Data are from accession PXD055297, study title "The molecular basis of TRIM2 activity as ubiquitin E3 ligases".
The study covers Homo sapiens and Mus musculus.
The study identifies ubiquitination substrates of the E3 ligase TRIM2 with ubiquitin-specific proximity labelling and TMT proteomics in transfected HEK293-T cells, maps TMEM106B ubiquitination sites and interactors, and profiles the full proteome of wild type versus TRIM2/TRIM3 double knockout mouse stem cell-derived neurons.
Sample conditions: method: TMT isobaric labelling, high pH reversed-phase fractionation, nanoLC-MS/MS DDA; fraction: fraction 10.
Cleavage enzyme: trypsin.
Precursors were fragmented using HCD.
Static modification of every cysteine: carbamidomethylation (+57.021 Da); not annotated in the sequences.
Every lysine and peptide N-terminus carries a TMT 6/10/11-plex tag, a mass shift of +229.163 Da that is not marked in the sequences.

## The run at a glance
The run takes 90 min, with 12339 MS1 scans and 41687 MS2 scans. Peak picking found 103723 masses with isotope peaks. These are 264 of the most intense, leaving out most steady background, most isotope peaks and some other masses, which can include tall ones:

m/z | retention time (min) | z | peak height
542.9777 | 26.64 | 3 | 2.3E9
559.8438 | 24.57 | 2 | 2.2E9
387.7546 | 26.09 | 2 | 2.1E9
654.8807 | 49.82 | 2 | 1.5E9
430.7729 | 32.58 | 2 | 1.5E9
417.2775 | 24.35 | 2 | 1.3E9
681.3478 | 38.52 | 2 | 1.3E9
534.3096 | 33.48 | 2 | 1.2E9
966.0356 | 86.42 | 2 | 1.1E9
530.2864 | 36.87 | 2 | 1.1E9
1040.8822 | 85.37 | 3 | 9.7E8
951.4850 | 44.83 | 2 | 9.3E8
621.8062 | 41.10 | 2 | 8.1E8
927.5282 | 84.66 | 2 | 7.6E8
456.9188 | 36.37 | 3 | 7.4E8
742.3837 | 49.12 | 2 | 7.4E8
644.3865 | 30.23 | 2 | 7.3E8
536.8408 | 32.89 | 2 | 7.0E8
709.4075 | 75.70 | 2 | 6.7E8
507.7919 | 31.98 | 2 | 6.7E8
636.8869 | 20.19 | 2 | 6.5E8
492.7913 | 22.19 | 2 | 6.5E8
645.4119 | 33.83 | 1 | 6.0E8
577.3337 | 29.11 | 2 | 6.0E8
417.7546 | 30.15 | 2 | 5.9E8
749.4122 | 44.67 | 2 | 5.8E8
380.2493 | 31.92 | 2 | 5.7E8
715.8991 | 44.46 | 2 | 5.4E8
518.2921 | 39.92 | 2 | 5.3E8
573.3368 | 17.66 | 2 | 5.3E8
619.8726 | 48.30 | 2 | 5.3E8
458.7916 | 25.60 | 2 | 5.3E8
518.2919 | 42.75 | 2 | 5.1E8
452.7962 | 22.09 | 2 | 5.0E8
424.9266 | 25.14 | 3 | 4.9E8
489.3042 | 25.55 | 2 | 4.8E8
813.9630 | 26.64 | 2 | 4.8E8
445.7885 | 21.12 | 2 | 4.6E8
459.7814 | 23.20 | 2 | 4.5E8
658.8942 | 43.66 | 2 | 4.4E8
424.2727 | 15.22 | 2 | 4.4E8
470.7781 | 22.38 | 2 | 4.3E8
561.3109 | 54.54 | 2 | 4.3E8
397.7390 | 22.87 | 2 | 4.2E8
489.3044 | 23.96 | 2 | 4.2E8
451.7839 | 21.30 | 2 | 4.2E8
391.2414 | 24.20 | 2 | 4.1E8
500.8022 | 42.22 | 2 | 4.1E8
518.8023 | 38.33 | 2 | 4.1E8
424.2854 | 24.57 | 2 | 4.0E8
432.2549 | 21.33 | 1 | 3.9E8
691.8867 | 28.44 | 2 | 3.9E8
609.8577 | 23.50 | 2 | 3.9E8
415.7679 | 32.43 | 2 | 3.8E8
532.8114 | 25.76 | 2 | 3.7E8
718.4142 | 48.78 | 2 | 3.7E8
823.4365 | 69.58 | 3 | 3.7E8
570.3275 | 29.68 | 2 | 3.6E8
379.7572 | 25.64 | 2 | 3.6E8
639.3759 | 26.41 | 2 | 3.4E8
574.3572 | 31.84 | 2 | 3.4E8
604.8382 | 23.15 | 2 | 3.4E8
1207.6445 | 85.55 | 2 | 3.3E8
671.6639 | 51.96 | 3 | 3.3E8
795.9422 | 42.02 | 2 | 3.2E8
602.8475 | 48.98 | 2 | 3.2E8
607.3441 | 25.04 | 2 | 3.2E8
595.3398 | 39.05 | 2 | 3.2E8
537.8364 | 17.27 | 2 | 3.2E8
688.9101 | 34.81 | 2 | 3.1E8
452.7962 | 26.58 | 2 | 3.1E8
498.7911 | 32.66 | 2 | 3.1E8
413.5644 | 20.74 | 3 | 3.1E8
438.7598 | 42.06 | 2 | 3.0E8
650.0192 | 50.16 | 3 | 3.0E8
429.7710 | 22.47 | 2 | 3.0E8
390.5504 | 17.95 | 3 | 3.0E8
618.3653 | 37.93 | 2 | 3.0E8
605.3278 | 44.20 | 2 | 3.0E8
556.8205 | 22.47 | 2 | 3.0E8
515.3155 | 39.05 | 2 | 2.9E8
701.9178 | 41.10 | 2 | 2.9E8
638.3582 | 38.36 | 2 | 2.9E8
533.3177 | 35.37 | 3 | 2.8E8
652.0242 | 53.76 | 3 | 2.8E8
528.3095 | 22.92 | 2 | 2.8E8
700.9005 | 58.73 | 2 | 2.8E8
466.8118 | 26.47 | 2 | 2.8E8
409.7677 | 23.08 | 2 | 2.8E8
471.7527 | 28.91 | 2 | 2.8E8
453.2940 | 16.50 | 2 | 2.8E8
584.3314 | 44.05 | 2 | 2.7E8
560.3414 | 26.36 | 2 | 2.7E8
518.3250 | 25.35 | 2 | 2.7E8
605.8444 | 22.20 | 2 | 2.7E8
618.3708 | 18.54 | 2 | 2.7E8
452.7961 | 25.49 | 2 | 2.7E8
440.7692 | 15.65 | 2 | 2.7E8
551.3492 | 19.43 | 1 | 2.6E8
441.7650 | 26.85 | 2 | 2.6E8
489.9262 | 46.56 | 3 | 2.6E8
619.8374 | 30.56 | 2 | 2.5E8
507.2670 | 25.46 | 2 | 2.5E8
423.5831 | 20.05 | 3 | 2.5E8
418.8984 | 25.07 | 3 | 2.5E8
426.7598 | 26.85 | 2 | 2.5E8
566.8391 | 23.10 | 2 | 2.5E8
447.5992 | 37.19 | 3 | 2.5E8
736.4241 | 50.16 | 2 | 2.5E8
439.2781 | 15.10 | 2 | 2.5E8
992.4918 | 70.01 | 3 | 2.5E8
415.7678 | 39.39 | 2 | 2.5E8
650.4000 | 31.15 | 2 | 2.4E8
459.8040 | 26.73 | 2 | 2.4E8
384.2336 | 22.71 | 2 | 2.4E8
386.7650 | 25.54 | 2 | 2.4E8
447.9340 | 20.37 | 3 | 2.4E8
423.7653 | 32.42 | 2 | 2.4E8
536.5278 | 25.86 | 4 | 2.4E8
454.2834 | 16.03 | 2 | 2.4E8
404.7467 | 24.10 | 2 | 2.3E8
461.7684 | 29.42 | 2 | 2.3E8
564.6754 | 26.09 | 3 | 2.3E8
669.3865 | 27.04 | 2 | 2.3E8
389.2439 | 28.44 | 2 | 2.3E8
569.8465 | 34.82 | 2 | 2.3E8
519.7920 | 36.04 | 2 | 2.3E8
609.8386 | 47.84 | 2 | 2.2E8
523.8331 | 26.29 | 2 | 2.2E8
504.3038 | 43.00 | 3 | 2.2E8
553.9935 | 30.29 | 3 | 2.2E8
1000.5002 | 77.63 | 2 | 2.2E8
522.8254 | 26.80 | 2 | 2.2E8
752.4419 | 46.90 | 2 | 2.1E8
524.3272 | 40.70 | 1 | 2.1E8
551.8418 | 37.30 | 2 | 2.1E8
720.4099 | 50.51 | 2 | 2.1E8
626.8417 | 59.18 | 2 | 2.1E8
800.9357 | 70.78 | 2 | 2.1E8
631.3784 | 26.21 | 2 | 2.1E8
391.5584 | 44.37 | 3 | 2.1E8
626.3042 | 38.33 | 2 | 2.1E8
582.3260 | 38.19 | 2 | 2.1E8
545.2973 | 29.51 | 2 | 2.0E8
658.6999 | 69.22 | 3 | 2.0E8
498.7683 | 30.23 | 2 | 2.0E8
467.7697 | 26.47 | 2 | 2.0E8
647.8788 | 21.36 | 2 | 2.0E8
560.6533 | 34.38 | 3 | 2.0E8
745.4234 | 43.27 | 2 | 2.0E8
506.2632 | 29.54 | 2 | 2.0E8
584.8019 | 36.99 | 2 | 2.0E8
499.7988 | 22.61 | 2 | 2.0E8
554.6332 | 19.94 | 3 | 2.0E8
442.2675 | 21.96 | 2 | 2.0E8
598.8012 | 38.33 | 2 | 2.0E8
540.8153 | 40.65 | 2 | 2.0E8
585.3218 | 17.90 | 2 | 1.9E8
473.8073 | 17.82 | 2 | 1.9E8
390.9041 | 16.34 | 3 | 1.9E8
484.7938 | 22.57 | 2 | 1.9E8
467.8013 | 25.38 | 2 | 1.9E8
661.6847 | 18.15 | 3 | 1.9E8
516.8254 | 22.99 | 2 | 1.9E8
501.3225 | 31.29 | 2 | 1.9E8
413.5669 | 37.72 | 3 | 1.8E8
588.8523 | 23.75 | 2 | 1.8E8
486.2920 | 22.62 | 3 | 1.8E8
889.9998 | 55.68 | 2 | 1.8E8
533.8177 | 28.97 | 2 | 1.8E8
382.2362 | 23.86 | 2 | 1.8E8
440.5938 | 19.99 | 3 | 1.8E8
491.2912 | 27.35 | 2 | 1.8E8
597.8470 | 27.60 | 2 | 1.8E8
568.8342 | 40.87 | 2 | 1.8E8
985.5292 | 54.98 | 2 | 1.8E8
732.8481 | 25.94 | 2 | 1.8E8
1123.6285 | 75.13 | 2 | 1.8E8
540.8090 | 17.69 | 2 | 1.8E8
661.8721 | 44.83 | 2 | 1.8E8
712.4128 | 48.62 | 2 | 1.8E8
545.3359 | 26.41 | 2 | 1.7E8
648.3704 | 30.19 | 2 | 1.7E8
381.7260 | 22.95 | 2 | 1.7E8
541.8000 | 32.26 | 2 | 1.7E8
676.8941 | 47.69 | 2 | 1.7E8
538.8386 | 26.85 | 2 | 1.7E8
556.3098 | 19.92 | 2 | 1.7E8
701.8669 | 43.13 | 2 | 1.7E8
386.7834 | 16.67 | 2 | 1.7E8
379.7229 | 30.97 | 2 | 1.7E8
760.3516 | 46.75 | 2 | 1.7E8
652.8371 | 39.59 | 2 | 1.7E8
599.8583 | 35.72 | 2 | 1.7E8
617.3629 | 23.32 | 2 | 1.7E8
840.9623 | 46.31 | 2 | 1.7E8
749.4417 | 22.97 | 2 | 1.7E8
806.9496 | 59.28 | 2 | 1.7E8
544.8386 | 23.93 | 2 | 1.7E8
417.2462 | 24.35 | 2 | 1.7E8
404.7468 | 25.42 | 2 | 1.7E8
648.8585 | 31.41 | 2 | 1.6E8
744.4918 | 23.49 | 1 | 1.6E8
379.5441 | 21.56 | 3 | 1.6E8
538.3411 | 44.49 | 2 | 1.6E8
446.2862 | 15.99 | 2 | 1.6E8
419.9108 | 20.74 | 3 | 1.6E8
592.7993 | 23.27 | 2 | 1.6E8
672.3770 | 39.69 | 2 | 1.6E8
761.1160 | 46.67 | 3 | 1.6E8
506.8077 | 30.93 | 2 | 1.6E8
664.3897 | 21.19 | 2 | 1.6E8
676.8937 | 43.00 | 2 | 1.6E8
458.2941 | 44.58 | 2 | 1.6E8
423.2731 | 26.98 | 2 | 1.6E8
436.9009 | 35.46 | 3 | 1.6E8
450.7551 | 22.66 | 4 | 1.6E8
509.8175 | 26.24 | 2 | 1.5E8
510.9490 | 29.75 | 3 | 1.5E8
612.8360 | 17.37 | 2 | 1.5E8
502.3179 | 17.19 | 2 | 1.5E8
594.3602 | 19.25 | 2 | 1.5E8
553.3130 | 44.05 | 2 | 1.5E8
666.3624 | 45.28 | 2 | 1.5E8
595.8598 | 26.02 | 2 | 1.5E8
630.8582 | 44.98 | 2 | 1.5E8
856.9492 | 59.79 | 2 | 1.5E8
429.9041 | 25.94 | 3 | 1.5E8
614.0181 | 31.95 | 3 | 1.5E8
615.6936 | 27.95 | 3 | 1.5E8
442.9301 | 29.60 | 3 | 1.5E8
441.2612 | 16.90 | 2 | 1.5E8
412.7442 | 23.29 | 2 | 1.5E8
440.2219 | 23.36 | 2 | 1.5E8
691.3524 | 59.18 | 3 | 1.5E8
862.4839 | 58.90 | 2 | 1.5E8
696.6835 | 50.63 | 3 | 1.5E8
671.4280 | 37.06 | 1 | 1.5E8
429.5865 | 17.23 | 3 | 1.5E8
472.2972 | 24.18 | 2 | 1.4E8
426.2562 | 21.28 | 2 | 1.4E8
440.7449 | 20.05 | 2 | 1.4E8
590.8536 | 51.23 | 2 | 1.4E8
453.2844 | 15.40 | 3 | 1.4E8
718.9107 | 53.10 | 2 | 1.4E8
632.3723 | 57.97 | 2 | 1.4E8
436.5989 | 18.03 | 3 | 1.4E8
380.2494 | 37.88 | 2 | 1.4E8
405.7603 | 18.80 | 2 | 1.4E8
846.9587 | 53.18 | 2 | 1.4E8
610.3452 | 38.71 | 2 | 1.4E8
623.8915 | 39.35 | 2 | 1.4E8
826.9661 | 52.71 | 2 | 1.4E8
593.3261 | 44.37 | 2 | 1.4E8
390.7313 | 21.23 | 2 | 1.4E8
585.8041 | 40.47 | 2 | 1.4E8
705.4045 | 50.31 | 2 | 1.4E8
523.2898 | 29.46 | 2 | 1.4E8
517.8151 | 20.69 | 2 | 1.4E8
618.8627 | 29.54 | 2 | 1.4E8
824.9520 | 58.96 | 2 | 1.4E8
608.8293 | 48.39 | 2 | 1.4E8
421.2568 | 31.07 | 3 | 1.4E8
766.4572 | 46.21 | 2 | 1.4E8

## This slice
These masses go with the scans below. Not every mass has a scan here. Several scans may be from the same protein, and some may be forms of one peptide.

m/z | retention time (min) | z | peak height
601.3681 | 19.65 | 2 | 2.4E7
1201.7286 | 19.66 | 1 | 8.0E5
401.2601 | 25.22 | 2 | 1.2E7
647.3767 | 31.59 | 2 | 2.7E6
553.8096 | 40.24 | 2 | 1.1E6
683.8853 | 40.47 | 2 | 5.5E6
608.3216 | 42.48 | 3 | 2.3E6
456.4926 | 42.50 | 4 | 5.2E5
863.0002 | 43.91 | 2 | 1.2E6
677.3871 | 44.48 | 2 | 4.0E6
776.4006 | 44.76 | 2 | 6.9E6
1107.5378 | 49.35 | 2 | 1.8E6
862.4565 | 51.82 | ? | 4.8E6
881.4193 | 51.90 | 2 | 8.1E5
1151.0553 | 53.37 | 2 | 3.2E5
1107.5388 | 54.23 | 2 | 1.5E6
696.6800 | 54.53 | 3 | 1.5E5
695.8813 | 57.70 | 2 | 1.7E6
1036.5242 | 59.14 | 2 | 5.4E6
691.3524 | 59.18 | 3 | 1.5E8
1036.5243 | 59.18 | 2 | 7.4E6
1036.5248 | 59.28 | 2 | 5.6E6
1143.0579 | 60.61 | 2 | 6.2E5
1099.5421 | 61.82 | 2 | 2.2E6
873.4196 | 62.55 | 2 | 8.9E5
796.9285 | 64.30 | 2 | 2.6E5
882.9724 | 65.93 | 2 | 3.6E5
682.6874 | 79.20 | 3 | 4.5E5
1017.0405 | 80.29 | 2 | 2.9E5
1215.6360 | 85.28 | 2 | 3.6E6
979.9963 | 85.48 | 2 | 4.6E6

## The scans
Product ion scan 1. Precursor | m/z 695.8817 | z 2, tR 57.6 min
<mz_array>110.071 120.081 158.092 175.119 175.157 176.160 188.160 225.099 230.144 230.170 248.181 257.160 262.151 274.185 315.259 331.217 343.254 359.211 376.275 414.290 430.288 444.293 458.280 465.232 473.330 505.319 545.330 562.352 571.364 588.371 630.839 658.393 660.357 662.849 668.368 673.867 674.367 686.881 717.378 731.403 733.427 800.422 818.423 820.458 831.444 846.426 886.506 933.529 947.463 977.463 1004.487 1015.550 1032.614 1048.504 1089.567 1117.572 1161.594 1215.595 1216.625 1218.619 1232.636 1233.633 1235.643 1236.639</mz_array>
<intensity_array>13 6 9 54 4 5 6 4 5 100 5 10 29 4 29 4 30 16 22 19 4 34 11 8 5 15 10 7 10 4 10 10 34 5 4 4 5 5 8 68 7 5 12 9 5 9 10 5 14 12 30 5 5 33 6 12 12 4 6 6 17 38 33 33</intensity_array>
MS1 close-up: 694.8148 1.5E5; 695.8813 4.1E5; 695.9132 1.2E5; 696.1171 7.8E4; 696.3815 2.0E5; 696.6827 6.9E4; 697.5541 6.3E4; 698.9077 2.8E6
Ion assignments: 158.09 y1-NH3, 175.12 y1, 230.17 intact tag, 257.16 y2-NH3, 274.19 y2, 315.26 a1, 343.25 b1, 414.29 b2, 444.29 y4, 545.33 b3, 660.36 b4, 686.88 precursor-H2O++, 717.38 b5, 731.40 y7, 800.42 b6-H2O, 818.42 b6, 846.43 y8, 947.46 b7, 977.46 y9, 1004.49 b8, 1048.50 y10, 1117.57 b9, 1216.63 b10
Candidate: IAMDGTEGLVR - confident

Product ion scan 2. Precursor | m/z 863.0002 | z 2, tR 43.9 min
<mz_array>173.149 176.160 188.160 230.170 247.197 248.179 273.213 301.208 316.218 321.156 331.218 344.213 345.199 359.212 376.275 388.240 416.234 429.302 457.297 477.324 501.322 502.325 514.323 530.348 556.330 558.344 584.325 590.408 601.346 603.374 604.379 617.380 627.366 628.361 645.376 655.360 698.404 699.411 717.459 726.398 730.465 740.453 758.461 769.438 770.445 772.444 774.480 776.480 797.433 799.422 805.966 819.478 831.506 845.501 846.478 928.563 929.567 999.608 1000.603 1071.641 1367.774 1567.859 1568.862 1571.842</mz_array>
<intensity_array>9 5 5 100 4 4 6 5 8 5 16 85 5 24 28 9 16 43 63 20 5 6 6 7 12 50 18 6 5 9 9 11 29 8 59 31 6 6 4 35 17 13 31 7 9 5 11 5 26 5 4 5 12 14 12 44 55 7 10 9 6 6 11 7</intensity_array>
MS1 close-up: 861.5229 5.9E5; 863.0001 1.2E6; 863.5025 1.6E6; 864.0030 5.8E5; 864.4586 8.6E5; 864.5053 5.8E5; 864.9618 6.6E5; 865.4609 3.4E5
Ion assignments: 230.17 intact tag, 331.22 a1, 359.21 b1, 376.28 y1, 388.24 a2, 416.23 b2, 477.32 y2, 556.33 a4, 584.33 b4, 590.41 y3, 627.37 a5, 655.36 b5, 698.40 a6, 726.40 b6, 769.44 a7, 797.43 b7, 831.51 y6, 928.56 y7, 999.61 y8
Candidate: EGPAAAAPGPSLTK - confident

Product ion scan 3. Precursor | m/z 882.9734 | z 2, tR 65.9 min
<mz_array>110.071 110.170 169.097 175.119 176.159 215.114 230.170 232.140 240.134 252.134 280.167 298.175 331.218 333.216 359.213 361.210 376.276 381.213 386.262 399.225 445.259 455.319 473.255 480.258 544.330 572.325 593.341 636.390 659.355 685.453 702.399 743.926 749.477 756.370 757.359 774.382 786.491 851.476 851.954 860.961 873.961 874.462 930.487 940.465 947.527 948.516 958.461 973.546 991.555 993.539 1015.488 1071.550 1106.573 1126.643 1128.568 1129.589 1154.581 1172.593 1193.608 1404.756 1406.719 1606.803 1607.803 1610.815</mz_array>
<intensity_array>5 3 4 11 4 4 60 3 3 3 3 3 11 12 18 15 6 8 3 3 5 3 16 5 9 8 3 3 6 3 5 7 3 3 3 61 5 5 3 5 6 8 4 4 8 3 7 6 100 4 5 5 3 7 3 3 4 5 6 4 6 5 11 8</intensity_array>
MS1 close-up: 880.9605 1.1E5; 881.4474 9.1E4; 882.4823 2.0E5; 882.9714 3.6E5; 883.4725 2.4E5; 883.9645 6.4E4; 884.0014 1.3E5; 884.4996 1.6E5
Ion assignments: 175.12 y1, 215.11 y2-NH3, 230.17 intact tag, 232.14 y2, 280.17 int. PSL-H2O, 298.18 int. PSL, 331.22 a1, 359.21 b1, 399.23 int. PSLT, 445.26 a2, 473.26 b2, 480.26 y4, 544.33 a3, 572.33 b3, 593.34 y5, 659.36 b4, 756.37 b5-H2O, 757.36 b5-NH3, 774.38 b5, 873.96 precursor-H2O++, 874.46 precursor-NH3++, 940.47 b7-H2O, 958.46 b7, 973.55 y9-H2O, 991.56 y9, 1071.55 b8, 1106.57 y10, 1154.58 b9-H2O, 1172.59 b9, 1193.61 y11, 1406.72 y13
Candidate: ENVSDPSLTITFGR - confident

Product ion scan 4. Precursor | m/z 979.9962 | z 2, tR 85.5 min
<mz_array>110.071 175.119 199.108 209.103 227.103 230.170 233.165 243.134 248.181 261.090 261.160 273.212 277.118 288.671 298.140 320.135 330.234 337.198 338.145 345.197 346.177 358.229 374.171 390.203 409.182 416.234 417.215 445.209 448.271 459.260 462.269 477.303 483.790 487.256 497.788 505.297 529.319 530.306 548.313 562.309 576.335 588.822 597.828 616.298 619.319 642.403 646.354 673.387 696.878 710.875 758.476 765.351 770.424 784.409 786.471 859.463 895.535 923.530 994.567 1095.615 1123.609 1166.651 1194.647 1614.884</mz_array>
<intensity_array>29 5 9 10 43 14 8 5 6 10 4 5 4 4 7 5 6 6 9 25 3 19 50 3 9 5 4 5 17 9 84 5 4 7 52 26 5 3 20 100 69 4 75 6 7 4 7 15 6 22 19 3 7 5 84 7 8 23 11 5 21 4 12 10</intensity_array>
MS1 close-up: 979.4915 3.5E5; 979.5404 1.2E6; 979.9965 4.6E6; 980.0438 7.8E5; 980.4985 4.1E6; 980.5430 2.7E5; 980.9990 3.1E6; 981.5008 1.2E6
Ion assignments: 110.07 Imm-H, 199.11 int. PE-CO, 209.10 int. HA, 227.10 int. PE, 230.17 intact tag, 233.17 int. FI-CO, 243.13 int. IE, 261.09 y2-H2O, 261.16 int. FI, 277.12 int. EF, 298.14 int. EAP, 320.14 int. HAE-H2O, 330.23 a1, 338.15 int. HAE, 358.23 b1, 374.17 y3-H2O, 390.20 int. EFI, 409.18 int. HAEA, 445.21 int. APEF, 477.30 a2, 487.26 int. PEFI, 497.79 b7++, 505.30 b2, 562.31 b8++, 576.34 b3, 588.82 b9-H2O++, 597.83 b9++, 616.30 int. PEFIE, 619.32 int. PIHAEA, 646.35 b10++, 673.39 b4, 710.88 b11++, 758.48 a5, 765.35 y6, 784.41 b12++, 786.47 b5, 895.54 a6, 923.53 b6, 994.57 b7, 1095.62 a8, 1123.61 b8, 1166.65 a9, 1194.65 b9
Candidate: QFAPIHAEAPEFIEM - confident

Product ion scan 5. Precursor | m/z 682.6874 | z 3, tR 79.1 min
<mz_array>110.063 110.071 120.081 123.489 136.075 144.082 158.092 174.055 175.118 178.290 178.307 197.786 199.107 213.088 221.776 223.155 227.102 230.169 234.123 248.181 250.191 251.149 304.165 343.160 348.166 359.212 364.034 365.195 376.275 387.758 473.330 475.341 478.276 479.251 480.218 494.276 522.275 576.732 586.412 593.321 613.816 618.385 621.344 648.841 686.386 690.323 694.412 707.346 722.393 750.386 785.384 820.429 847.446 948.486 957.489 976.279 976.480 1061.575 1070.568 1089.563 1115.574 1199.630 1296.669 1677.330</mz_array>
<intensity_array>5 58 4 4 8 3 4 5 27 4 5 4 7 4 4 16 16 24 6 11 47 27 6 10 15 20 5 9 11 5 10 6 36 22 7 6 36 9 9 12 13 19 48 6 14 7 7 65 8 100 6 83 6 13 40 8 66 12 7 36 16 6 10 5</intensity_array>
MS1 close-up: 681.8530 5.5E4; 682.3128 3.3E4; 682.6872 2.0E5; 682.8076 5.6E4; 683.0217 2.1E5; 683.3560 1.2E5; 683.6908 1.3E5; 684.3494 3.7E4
Ion assignments: nothing assigned
Candidate: unknown

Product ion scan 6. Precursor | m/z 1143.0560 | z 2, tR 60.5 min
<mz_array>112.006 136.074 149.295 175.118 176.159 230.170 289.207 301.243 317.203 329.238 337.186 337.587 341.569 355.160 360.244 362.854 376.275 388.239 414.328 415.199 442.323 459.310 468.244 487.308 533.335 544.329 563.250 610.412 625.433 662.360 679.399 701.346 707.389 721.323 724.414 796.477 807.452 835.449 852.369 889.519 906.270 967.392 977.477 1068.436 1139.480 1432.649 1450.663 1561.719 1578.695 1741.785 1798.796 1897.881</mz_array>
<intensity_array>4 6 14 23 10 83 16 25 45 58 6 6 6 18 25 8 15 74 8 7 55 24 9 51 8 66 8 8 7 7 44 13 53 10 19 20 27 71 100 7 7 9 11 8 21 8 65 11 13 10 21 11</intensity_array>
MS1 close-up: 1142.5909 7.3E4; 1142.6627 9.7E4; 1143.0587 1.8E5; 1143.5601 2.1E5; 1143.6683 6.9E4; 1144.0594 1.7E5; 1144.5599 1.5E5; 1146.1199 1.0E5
Ion assignments: 136.07 Imm-Y, 175.12 y1, 230.17 intact tag, 289.21 a1, 317.20 b1, 360.24 a2, 388.24 b2, 415.20 y3-NH3, 459.31 a3, 487.31 b3, 544.33 b4, 563.25 y4, 679.40 a5, 707.39 b5, 721.32 y6, 807.45 a6, 835.45 b6, 852.37 y7, 967.39 y8, 1068.44 y9, 1139.48 y10, 1432.65 y13-H2O, 1450.66 y13, 1561.72 y14-NH3, 1741.79 y15, 1798.80 y16, 1897.88 y17
Candidate: SAVGYQPTLATDMGTMQER - confident

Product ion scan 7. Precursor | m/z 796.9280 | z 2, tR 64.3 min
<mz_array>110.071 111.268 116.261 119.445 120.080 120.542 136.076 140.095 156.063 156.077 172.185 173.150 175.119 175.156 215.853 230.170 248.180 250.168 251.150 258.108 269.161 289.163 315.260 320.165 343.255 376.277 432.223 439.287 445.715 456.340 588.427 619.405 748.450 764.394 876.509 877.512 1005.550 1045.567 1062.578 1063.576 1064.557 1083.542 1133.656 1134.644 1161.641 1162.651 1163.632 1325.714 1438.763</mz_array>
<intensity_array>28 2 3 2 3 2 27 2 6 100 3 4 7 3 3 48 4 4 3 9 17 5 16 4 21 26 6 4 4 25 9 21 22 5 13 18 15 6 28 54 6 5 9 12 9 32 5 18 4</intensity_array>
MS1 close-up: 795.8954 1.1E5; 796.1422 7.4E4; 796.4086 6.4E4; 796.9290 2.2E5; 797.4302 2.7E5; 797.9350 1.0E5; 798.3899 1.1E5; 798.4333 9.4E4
Ion assignments: 110.07 Imm-H, 136.08 Imm-Y, 156.08 y1, 230.17 intact tag, 251.15 y2-H2O, 258.11 int. EQ, 269.16 y2, 315.26 a1, 343.26 b1, 432.22 y3, 456.34 b2, 619.41 b3, 748.45 b4, 876.51 b5, 1005.55 b6, 1062.58 b7, 1161.64 b8
Candidate: IIYEQEGVYIH - confident

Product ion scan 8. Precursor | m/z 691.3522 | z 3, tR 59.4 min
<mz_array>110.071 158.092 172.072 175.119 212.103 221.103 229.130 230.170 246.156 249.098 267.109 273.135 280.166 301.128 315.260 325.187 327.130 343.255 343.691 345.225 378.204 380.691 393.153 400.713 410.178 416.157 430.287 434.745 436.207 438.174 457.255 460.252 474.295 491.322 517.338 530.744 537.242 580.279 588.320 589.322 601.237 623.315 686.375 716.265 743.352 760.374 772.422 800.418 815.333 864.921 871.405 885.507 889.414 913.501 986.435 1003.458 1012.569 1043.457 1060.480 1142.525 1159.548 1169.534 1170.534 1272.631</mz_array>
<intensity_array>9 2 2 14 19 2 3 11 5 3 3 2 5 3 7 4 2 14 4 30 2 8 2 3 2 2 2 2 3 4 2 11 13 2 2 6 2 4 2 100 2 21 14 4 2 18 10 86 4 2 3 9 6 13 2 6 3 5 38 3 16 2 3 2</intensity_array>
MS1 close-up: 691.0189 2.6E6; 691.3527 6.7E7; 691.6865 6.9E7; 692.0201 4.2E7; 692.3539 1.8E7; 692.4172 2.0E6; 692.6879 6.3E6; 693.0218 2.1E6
Ion assignments: 110.07 Imm-H, 158.09 y1-NH3, 172.07 int. GN, 175.12 y1, 212.10 int. PN, 229.13 y2-NH3, 230.17 intact tag, 246.16 y2, 249.10 int. EH-H2O, 267.11 int. EH, 273.14 int. HY-CO, 301.13 int. HY, 315.26 a1, 325.19 int. PNI, 327.13 int. DPN, 343.26 b1, 345.23 y3, 380.69 y6++, 416.16 int. HYD, 436.21 y7-H2O++, 438.17 int. GNEH, 460.25 y4, 474.30 b2, 530.74 y9++, 580.28 y10++, 589.32 b3, 623.32 y5, 686.38 b4, 743.35 y6-NH3, 760.37 y6, 772.42 a5, 800.42 b5, 871.41 y7-H2O, 885.51 a6, 889.41 y7, 913.50 b6, 986.44 y8-NH3, 1003.46 y8, 1012.57 b7, 1043.46 y9-NH3, 1060.48 y9, 1142.53 y10-NH3, 1159.55 y10, 1272.63 y11
Candidate: IMDPNIVGNEHYDVAR - confident

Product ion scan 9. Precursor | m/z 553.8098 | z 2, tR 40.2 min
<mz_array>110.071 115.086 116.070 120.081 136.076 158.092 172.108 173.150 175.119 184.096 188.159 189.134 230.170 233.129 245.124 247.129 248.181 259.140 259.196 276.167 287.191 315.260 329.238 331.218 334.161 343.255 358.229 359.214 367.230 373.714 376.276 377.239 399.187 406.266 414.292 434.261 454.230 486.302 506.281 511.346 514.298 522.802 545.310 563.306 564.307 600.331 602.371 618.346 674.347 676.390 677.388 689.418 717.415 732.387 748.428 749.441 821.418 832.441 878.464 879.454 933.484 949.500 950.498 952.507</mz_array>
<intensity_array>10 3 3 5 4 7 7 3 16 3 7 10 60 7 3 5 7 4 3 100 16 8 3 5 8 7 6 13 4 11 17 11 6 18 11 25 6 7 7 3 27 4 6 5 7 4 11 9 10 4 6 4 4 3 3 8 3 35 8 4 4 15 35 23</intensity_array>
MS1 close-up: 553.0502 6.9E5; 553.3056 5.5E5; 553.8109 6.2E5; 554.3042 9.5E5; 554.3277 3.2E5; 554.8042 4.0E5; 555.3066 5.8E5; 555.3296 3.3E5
Ion assignments: 120.08 Imm-F, 158.09 y1-NH3, 175.12 y1, 230.17 intact tag, 259.20 a1, 287.19 b1, 406.27 a2, 434.26 b2, 563.31 b3, 676.39 b4
Candidate: GFEIAQGR - possible

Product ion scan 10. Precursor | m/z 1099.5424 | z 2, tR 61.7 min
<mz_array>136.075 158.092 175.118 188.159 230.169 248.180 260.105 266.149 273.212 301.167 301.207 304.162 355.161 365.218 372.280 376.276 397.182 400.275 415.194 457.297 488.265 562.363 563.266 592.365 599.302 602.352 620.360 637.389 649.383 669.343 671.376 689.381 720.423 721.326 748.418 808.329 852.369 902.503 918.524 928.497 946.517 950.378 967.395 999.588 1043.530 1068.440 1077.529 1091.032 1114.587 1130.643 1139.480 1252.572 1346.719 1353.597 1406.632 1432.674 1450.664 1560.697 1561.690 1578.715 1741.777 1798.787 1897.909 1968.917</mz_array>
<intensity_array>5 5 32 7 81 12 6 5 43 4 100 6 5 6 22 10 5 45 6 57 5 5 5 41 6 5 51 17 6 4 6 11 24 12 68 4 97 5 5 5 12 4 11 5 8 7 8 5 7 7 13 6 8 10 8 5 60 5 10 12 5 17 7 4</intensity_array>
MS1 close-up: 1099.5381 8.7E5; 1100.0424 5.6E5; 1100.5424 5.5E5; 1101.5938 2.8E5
Compared with scan 6, the neutral mass is about 87.03 Da lighter. Recurring here: that scan's y7, y8, y9, y10, y13, y15, y16 and y17. Moved by the same mass: that scan's b2 to 301.21 (b1 here), b3 to 400.28 (b2 here), b4 to 457.30 (b3 here), b5 to 620.36 (b4 here), b6 to 748.42 (b5 here).
Ion assignments: 136.08 Imm-Y, 158.09 y1-NH3, 175.12 y1, 230.17 intact tag, 260.11 int. MQ, 273.21 a1, 301.21 b1, 304.16 y2, 372.28 a2, 400.28 b2, 415.19 y3-NH3, 457.30 b3, 563.27 y4, 592.37 a4, 599.30 int. PTLATD, 602.35 b4-H2O, 620.36 b4, 720.42 a5, 721.33 y6, 748.42 b5, 852.37 y7, 918.52 a7, 928.50 b7-H2O, 946.52 b7, 950.38 y8-NH3, 967.40 y8, 1068.44 y9, 1091.03 precursor-NH3++, 1130.64 b9, 1139.48 y10, 1252.57 y11, 1346.72 b11, 1353.60 y12, 1432.67 y13-H2O, 1450.66 y13, 1560.70 y14-H2O, 1561.69 y14-NH3, 1578.72 y14, 1741.78 y15, 1798.79 y16, 1897.91 y17
Candidate: AVGYQPTLATDMGTMQER - confident

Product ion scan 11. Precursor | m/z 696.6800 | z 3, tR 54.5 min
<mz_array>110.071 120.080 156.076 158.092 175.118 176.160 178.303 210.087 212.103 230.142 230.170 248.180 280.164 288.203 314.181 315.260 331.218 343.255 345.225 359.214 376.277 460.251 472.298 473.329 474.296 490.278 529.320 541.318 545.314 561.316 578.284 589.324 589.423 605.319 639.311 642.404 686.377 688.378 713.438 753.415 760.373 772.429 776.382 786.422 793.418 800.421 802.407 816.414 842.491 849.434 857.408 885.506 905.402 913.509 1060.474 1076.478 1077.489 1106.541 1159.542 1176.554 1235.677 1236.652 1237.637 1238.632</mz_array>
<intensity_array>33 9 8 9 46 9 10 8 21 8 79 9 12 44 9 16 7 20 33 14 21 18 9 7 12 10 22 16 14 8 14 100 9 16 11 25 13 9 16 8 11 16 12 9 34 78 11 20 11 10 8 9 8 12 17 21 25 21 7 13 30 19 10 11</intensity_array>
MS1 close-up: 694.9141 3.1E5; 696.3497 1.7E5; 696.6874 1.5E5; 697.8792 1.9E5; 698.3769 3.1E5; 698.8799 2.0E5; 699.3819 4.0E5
Ion assignments: nothing assigned
Candidate: no confident match

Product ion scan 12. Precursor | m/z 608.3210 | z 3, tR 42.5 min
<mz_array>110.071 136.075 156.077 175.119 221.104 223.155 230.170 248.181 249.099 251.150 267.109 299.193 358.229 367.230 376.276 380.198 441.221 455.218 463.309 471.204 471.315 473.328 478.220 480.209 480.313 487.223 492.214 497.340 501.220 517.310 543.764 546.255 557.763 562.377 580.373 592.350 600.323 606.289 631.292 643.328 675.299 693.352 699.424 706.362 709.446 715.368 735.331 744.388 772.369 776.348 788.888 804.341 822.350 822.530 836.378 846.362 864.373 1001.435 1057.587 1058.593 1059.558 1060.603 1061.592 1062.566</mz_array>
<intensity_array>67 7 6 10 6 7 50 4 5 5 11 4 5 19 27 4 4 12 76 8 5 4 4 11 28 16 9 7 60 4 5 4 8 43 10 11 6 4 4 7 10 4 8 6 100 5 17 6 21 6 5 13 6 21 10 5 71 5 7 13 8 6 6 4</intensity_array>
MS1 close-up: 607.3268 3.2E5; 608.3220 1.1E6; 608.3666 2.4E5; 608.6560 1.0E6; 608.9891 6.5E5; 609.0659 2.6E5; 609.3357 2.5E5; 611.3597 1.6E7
Ion assignments: 110.07 Imm-H, 223.16 y2-H2O++, 230.17 intact tag, 249.10 int. EH-H2O, 251.15 int. HI, 267.11 int. EH, 376.28 y1, 463.31 y2, 487.22 b2-H2O, 492.21 b6-H2O++, 501.22 b6++, 557.76 b7++, 562.38 y3, 631.29 b8++, 709.45 y4, 822.53 y5, 846.36 b5-H2O, 864.37 b5, 1001.44 b6
Candidate: CN[Deamidated]TEEHIFVSK - probable

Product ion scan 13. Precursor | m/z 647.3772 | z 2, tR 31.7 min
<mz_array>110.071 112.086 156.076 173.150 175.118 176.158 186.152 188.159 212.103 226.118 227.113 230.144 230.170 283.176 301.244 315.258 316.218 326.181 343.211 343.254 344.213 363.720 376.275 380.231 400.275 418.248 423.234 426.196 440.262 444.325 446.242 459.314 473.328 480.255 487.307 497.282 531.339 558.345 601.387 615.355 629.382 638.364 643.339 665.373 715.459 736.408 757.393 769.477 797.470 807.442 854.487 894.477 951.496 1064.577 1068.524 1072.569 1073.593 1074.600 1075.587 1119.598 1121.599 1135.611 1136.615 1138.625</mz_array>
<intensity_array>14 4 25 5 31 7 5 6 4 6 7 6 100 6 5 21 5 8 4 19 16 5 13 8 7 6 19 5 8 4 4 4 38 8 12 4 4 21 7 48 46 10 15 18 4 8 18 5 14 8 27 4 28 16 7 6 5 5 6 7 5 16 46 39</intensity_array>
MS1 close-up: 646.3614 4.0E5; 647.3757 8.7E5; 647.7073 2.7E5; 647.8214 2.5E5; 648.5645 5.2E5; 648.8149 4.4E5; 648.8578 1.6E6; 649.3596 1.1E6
Ion assignments: 112.09 Imm-R-NH3, 175.12 y1, 226.12 int. PAG, 230.17 intact tag, 315.26 a1, 326.18 y3-NH3, 343.21 y3, 343.25 b1, 400.28 b2, 423.23 y4-NH3, 440.26 y4, 459.31 a3, 480.26 y5-NH3, 487.31 b3, 497.28 y5, 558.35 b4, 601.39 a5, 629.38 b5, 638.36 precursor-H2O++, 665.37 y7, 736.41 y8, 769.48 a7, 797.47 b7, 807.44 y9, 854.49 b8, 894.48 y10, 951.50 y11
Candidate: LGSAAPAGPPAR - confident

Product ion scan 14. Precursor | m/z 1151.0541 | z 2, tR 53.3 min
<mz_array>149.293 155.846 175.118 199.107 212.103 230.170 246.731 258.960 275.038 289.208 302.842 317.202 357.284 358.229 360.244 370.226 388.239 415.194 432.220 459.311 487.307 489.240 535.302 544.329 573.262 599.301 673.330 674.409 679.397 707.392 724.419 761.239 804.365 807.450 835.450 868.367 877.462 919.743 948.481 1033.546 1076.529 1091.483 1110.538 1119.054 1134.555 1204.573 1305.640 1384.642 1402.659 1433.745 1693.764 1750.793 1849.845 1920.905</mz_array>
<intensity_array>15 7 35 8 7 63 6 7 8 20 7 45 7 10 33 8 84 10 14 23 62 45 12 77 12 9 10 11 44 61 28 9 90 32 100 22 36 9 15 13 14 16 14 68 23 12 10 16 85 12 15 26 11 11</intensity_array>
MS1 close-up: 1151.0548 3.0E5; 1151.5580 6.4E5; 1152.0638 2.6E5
Against scan 6, this peptide measures about 16.00 Da heavier. Recurring here: that scan's b1, b2, b3, b4, b5, b6 and y1. Shifted by that mass: that scan's y7 to 868.37.
Ion assignments: 175.12 y1, 199.11 int. PT, 230.17 intact tag, 289.21 a1, 317.20 b1, 360.24 a2, 370.23 b2-H2O, 388.24 b2, 415.19 y3-NH3, 432.22 y3, 459.31 a3, 487.31 b3, 544.33 b4, 599.30 int. PTLATD, 679.40 a5, 707.39 b5, 804.37 y7-CH4SO, 807.45 a6, 835.45 b6, 868.37 y7, 1033.55 b8, 1091.48 y10-CH4SO, 1119.05 precursor-CH4SO++, 1402.66 y13-CH4SO, 1433.75 b12, 1750.79 y16-CH4SO, 1920.91 y18-CH4SO
Candidate: SAVGYQPTLATDM[Oxidation]GTMQER - possible; alternatively SAVGYQPTLATDMGTM[Oxidation]QER - possible

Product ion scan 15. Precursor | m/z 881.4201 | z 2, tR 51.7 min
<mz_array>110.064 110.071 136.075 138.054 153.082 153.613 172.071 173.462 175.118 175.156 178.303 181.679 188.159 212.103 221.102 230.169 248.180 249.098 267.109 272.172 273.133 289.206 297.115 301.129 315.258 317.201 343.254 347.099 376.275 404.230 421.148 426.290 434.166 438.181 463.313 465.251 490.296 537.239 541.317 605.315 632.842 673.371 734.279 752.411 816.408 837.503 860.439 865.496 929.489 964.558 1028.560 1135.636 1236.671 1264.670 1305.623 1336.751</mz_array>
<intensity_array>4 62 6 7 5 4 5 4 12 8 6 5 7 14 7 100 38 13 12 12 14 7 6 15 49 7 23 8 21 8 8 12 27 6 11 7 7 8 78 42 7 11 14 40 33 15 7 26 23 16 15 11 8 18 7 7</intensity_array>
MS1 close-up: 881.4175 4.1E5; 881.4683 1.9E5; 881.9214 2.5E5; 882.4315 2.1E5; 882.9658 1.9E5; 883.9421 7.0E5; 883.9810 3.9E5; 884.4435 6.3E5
Ion assignments: 110.07 Imm-H, 136.08 Imm-Y, 230.17 intact tag, 315.26 a1, 343.25 b1, 426.29 b2-CH4SO, 434.17 y3, 490.30 b2, 541.32 b3-CH4SO, 605.32 b3, 734.28 y6, 752.41 b5-CH4SO, 816.41 b5, 865.50 b6-CH4SO, 929.49 b6, 964.56 b7-CH4SO, 1028.56 b7, 1264.67 b10-CH4SO
Candidate: IM[Oxidation]DPNIVGNEHYD - confident

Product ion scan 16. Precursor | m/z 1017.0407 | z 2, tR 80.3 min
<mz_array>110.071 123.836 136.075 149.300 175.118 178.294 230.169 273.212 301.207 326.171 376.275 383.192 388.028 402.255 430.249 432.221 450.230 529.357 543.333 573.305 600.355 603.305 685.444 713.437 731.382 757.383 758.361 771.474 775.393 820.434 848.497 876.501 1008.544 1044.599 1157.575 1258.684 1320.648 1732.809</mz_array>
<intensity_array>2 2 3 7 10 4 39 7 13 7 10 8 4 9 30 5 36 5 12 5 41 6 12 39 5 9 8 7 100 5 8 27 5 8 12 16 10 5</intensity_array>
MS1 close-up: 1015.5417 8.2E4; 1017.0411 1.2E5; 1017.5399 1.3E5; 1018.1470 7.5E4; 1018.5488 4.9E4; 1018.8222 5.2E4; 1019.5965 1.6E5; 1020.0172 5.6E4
Ion assignments: 136.08 Imm-Y, 175.12 y1, 230.17 intact tag, 273.21 a1, 301.21 b1, 326.17 int. DPL, 383.19 int. PAVD, 402.26 a2, 430.25 b2, 432.22 y4-H2O, 450.23 y4, 543.33 b3, 600.36 b4, 685.44 a5, 713.44 b5, 757.38 y7-H2O, 758.36 y7-NH3, 775.39 y7, 876.50 b6, 1044.60 b8, 1157.58 y11, 1258.68 b10, 1320.65 y12
Candidate: AELGIYPAVDPLDSTSR - confident

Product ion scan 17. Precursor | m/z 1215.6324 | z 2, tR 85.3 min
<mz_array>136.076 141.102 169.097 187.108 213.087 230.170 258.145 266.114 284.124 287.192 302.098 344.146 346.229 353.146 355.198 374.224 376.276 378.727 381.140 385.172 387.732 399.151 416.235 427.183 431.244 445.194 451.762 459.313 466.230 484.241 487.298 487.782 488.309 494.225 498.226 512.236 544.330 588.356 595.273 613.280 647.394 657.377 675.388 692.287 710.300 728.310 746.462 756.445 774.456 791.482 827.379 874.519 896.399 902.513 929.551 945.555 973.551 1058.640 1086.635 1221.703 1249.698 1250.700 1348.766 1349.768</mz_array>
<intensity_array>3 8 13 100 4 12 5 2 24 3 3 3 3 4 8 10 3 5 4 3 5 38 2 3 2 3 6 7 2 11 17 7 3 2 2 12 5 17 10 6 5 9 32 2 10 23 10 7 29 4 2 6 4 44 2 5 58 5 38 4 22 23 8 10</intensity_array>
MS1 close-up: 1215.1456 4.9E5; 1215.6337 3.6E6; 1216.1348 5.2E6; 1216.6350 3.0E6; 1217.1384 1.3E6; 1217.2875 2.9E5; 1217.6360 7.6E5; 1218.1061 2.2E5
Ion assignments: 136.08 Imm-Y, 169.10 y2-H2O, 187.11 y2, 213.09 int. DP, 230.17 intact tag, 258.15 y3, 284.12 int. PAD, 287.19 b1, 302.10 int. ADD, 344.15 int. DDL, 346.23 a2, 355.20 y4, 374.22 b2, 385.17 int. TDPA, 399.15 int. PADD, 445.19 int. DDLT, 459.31 a3, 512.24 int. PADDL, 588.36 b4, 613.28 int. PADDLT, 647.39 a5, 657.38 b5-H2O, 675.39 b5, 746.46 a6, 756.45 b6-H2O, 774.46 b6, 874.52 a7, 896.40 y9-H2O, 902.51 b7, 945.56 a8, 973.55 b8, 1058.64 a9, 1086.64 b9, 1221.70 a10, 1249.70 b10, 1250.70 b10 M+1, 1348.77 b11, 1349.77 b11 M+1
Candidate: GSITSVQAIYVPADDLTDPAPA - confident

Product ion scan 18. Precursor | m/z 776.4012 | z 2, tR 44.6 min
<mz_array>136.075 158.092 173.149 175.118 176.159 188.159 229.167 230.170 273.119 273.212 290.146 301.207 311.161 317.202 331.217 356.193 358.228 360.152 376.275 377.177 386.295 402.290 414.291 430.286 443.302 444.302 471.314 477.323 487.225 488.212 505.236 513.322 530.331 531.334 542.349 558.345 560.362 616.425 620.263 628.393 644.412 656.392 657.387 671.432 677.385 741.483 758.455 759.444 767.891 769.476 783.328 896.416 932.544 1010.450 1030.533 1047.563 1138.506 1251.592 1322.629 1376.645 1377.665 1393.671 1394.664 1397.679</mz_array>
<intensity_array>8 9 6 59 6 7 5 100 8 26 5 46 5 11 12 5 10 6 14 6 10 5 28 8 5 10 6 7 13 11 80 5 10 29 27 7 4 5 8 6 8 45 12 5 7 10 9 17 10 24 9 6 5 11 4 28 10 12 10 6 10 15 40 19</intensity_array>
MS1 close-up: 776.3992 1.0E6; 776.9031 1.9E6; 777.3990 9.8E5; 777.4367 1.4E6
Ion assignments: 136.08 Imm-Y, 158.09 y1-NH3, 175.12 y1, 230.17 intact tag, 273.12 y2-NH3, 273.21 a1, 290.15 y2, 301.21 b1, 356.19 int. LQN, 360.15 y3-NH3, 377.18 y3, 386.30 a2, 414.29 b2, 487.23 y4-H2O, 488.21 y4-NH3, 505.24 y4, 542.35 b3, 620.26 y5, 628.39 a4, 656.39 b4, 741.48 a5, 767.89 precursor-NH3++, 769.48 b5, 783.33 y6, 896.42 y7, 932.54 b6, 1010.45 y8, 1030.53 b7-NH3, 1047.56 b7, 1138.51 y9, 1251.59 y10
Candidate: ALQNIYDQSDR - confident

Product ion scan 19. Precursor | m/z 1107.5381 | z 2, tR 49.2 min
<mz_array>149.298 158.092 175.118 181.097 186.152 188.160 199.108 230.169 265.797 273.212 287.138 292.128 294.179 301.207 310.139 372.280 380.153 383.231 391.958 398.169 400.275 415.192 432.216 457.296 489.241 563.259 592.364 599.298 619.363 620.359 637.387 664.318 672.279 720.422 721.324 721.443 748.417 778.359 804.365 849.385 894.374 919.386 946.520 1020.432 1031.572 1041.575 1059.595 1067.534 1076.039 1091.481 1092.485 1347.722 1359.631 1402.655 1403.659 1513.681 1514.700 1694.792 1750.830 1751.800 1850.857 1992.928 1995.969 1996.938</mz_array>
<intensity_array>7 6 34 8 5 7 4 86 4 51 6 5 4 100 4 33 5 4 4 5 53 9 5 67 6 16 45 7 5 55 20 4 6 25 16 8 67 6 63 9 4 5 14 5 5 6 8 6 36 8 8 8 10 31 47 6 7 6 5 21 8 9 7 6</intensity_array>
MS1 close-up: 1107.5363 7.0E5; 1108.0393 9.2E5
Against scan 10, the neutral mass is about 15.99 Da heavier. Recurring here: scan 10's b2, b3, b4, b5, b7, y1, y4 and y6.
Ion assignments: 158.09 y1-NH3, 175.12 y1, 181.10 int. PT-H2O, 199.11 int. PT, 230.17 intact tag, 273.21 a1, 287.14 y2-NH3, 292.13 int. YQ, 301.21 b1, 372.28 a2, 383.23 int. PTLA, 400.28 b2, 415.19 y3-NH3, 432.22 y3, 457.30 b3, 563.26 y4, 592.36 a4, 599.30 int. PTLATD, 620.36 b4, 720.42 a5, 721.32 y6, 748.42 b5, 804.37 y7-CH4SO, 919.39 y8-CH4SO, 946.52 b7, 1059.60 b8, 1091.48 y10-CH4SO, 1092.49 y10-CH4SO M+1, 1402.66 y13-CH4SO, 1403.66 y13-CH4SO M+1
Candidate: AVGYQPTLATDM[Oxidation]GTMQER - confident

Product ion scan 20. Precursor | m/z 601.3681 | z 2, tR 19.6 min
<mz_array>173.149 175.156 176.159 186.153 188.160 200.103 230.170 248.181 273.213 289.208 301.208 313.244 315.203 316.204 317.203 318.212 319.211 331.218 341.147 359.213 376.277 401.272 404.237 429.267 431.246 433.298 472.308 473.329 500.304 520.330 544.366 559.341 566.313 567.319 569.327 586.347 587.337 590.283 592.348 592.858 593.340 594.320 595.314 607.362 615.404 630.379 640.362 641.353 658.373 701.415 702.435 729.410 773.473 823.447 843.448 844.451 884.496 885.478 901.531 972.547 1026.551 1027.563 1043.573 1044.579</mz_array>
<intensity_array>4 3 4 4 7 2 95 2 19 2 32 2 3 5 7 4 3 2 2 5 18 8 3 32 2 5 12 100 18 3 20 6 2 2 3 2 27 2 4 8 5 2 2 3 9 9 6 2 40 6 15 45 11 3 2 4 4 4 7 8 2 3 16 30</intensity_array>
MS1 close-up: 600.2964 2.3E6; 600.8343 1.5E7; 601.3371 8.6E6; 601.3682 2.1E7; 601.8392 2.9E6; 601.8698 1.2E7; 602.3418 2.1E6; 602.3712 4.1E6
Ion assignments: 200.10 int. QA, 230.17 intact tag, 273.21 a1, 301.21 b1, 376.28 y1, 401.27 a2, 429.27 b2, 472.31 a3, 473.33 y2, 500.30 b3, 544.37 y3, 559.34 a4, 569.33 b4-H2O, 587.34 b4, 592.86 precursor-NH3++, 615.40 y4, 630.38 a5, 640.36 b5-H2O, 641.35 b5-NH3, 658.37 b5, 701.42 a6, 702.44 y5, 729.41 b6, 773.47 y6, 901.53 y7
Candidate: AQASAAPK - confident

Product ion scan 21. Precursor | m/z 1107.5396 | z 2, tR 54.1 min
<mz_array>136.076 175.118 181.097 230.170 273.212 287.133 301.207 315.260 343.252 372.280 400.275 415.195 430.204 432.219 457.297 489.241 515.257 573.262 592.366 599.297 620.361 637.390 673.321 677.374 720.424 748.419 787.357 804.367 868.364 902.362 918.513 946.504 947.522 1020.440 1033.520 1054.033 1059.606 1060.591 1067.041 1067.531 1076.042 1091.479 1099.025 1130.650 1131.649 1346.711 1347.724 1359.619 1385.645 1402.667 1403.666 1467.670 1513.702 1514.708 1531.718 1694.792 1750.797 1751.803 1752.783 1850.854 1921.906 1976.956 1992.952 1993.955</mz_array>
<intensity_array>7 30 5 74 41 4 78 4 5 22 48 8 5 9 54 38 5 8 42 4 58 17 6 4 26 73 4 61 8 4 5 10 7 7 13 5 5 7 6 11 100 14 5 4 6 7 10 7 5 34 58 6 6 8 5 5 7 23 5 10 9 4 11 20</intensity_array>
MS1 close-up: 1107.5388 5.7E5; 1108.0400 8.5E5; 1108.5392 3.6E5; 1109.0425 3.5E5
Same precursor as scan 19, but 5 min later. Shared peaks include scan 19's b1, b2, b3, b4, b5, b8, y1 and y3.
Ion assignments: 136.08 Imm-Y, 175.12 y1, 230.17 intact tag, 273.21 a1, 287.13 y2-NH3, 301.21 b1, 372.28 a2, 400.28 b2, 415.20 y3-NH3, 432.22 y3, 457.30 b3, 592.37 a4, 620.36 b4, 720.42 a5, 748.42 b5, 804.37 y7-CH4SO, 868.36 y7, 1020.44 y9-CH4SO, 1059.61 b8, 1091.48 y10-CH4SO, 1099.03 precursor-NH3++, 1130.65 b9, 1346.71 b11, 1347.72 b11 M+1, 1402.67 y13-CH4SO, 1403.67 y13-CH4SO M+1, 1750.80 y16-CH4SO
Candidate: AVGYQPTLATDM[Oxidation]GTMQER - likely; alternatively AVGYQPTLATDMGTM[Oxidation]QER - unlikely

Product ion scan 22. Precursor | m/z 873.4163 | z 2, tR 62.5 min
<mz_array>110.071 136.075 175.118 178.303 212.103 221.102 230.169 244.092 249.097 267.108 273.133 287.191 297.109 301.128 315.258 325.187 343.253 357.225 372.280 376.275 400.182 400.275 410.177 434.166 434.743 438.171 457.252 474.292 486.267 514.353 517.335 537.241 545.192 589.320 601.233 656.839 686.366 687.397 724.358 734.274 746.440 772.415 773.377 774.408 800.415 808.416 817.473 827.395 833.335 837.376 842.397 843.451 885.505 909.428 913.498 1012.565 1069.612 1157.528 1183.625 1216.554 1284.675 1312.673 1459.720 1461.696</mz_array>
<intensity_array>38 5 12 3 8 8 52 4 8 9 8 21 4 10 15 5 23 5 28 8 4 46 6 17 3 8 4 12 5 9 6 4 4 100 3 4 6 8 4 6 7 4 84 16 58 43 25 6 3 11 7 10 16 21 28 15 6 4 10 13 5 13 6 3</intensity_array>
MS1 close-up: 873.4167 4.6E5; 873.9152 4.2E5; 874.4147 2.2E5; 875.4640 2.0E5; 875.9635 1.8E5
Compared with scan 15, the neutral mass is about 16.01 Da lighter. Recurring here: scan 15's b1, y3 and y6. Moved by the same mass: scan 15's b2 to 474.29, b3 to 589.32, b5 to 800.42, b6 to 913.50, b7 to 1012.57.
Ion assignments: 110.07 Imm-H, 136.08 Imm-Y, 230.17 intact tag, 297.11 y2, 315.26 a1, 325.19 int. PNI, 343.25 b1, 400.18 int. VGNE, 434.17 y3, 438.17 int. GNEH, 474.29 b2, 545.19 y4-H2O, 589.32 b3, 686.37 b4, 734.27 y6, 772.42 a5, 800.42 b5, 833.34 y7, 885.51 a6, 913.50 b6, 1012.57 b7, 1157.53 y10, 1183.63 b9, 1284.68 a10, 1312.67 b10
Candidate: IMDPNIVGNEHYD - probable

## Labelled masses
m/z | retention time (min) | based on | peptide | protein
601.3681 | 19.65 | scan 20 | AQASAAPK | Atp5f1b
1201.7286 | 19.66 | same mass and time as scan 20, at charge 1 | AQASAAPK | Atp5f1b
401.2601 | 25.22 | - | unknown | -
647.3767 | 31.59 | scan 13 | LGSAAPAGPPAR | Carnmt1
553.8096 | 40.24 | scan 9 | GFEIAQGR (uncertain) | Acad10, if the peptide is right
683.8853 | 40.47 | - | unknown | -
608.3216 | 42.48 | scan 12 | CN[Deamidated]TEEHIFVSK | Lamp1
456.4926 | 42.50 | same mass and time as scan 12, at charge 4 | CN[Deamidated]TEEHIFVSK | Lamp1
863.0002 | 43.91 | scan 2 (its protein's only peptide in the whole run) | EGPAAAAPGPSLTK | Limch1 (rests on one peptide)
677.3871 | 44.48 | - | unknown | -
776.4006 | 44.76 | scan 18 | ALQNIYDQSDR | Dpysl2
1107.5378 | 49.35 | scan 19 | AVGYQPTLATDM[Oxidation]GTMQER | Atp5f1b
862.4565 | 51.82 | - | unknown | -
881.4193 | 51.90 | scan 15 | IM[Oxidation]DPNIVGNEHYD | Atp5f1b
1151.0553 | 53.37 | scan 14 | SAVGYQPTLATDM[Oxidation]GTMQER (site uncertain) | Atp5f1b
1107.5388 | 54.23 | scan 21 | AVGYQPTLATDM[Oxidation]GTMQER (site uncertain) | Atp5f1b
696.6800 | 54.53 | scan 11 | unknown | -
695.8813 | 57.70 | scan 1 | IAMDGTEGLVR | Atp5f1b
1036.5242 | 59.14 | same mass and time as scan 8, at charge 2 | IMDPNIVGNEHYDVAR | Atp5f1b
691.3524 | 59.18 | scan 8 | IMDPNIVGNEHYDVAR | Atp5f1b
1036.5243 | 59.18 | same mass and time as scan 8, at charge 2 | IMDPNIVGNEHYDVAR | Atp5f1b
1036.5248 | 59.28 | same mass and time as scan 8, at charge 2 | IMDPNIVGNEHYDVAR | Atp5f1b
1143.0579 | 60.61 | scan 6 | SAVGYQPTLATDMGTMQER | Atp5f1b
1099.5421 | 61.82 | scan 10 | AVGYQPTLATDMGTMQER | Atp5f1b
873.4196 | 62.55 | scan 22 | IMDPNIVGNEHYD | Atp5f1b
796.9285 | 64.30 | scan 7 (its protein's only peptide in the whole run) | IIYEQEGVYIH | Tbc1d15 (rests on one peptide)
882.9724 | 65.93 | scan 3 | ENVSDPSLTITFGR | Lamp1
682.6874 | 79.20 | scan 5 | unknown | -
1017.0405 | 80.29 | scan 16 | AELGIYPAVDPLDSTSR | Atp5f1b
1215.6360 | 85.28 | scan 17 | GSITSVQAIYVPADDLTDPAPA | Atp5f1b
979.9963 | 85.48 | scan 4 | QFAPIHAEAPEFIEM | Atp5f1b

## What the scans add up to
- Scans 1, 4, 6, 8, 10, 14, 15, 16, 17, 19, 20, 21 and 22: 9 peptides of ATP synthase F(1) complex catalytic subunit beta, mitochondrial (Atp5f1b, P56480). These scans cover residues 48-55, 111-121, 162-176, 327-345, 352-373 and 390-422 of its 529 residues.
- Scans 3 and 12: 2 peptides of Lysosome-associated membrane glycoprotein 1 (Lamp1, P11438). These scans cover residues 77-90 and 327-337 of its 406 residues.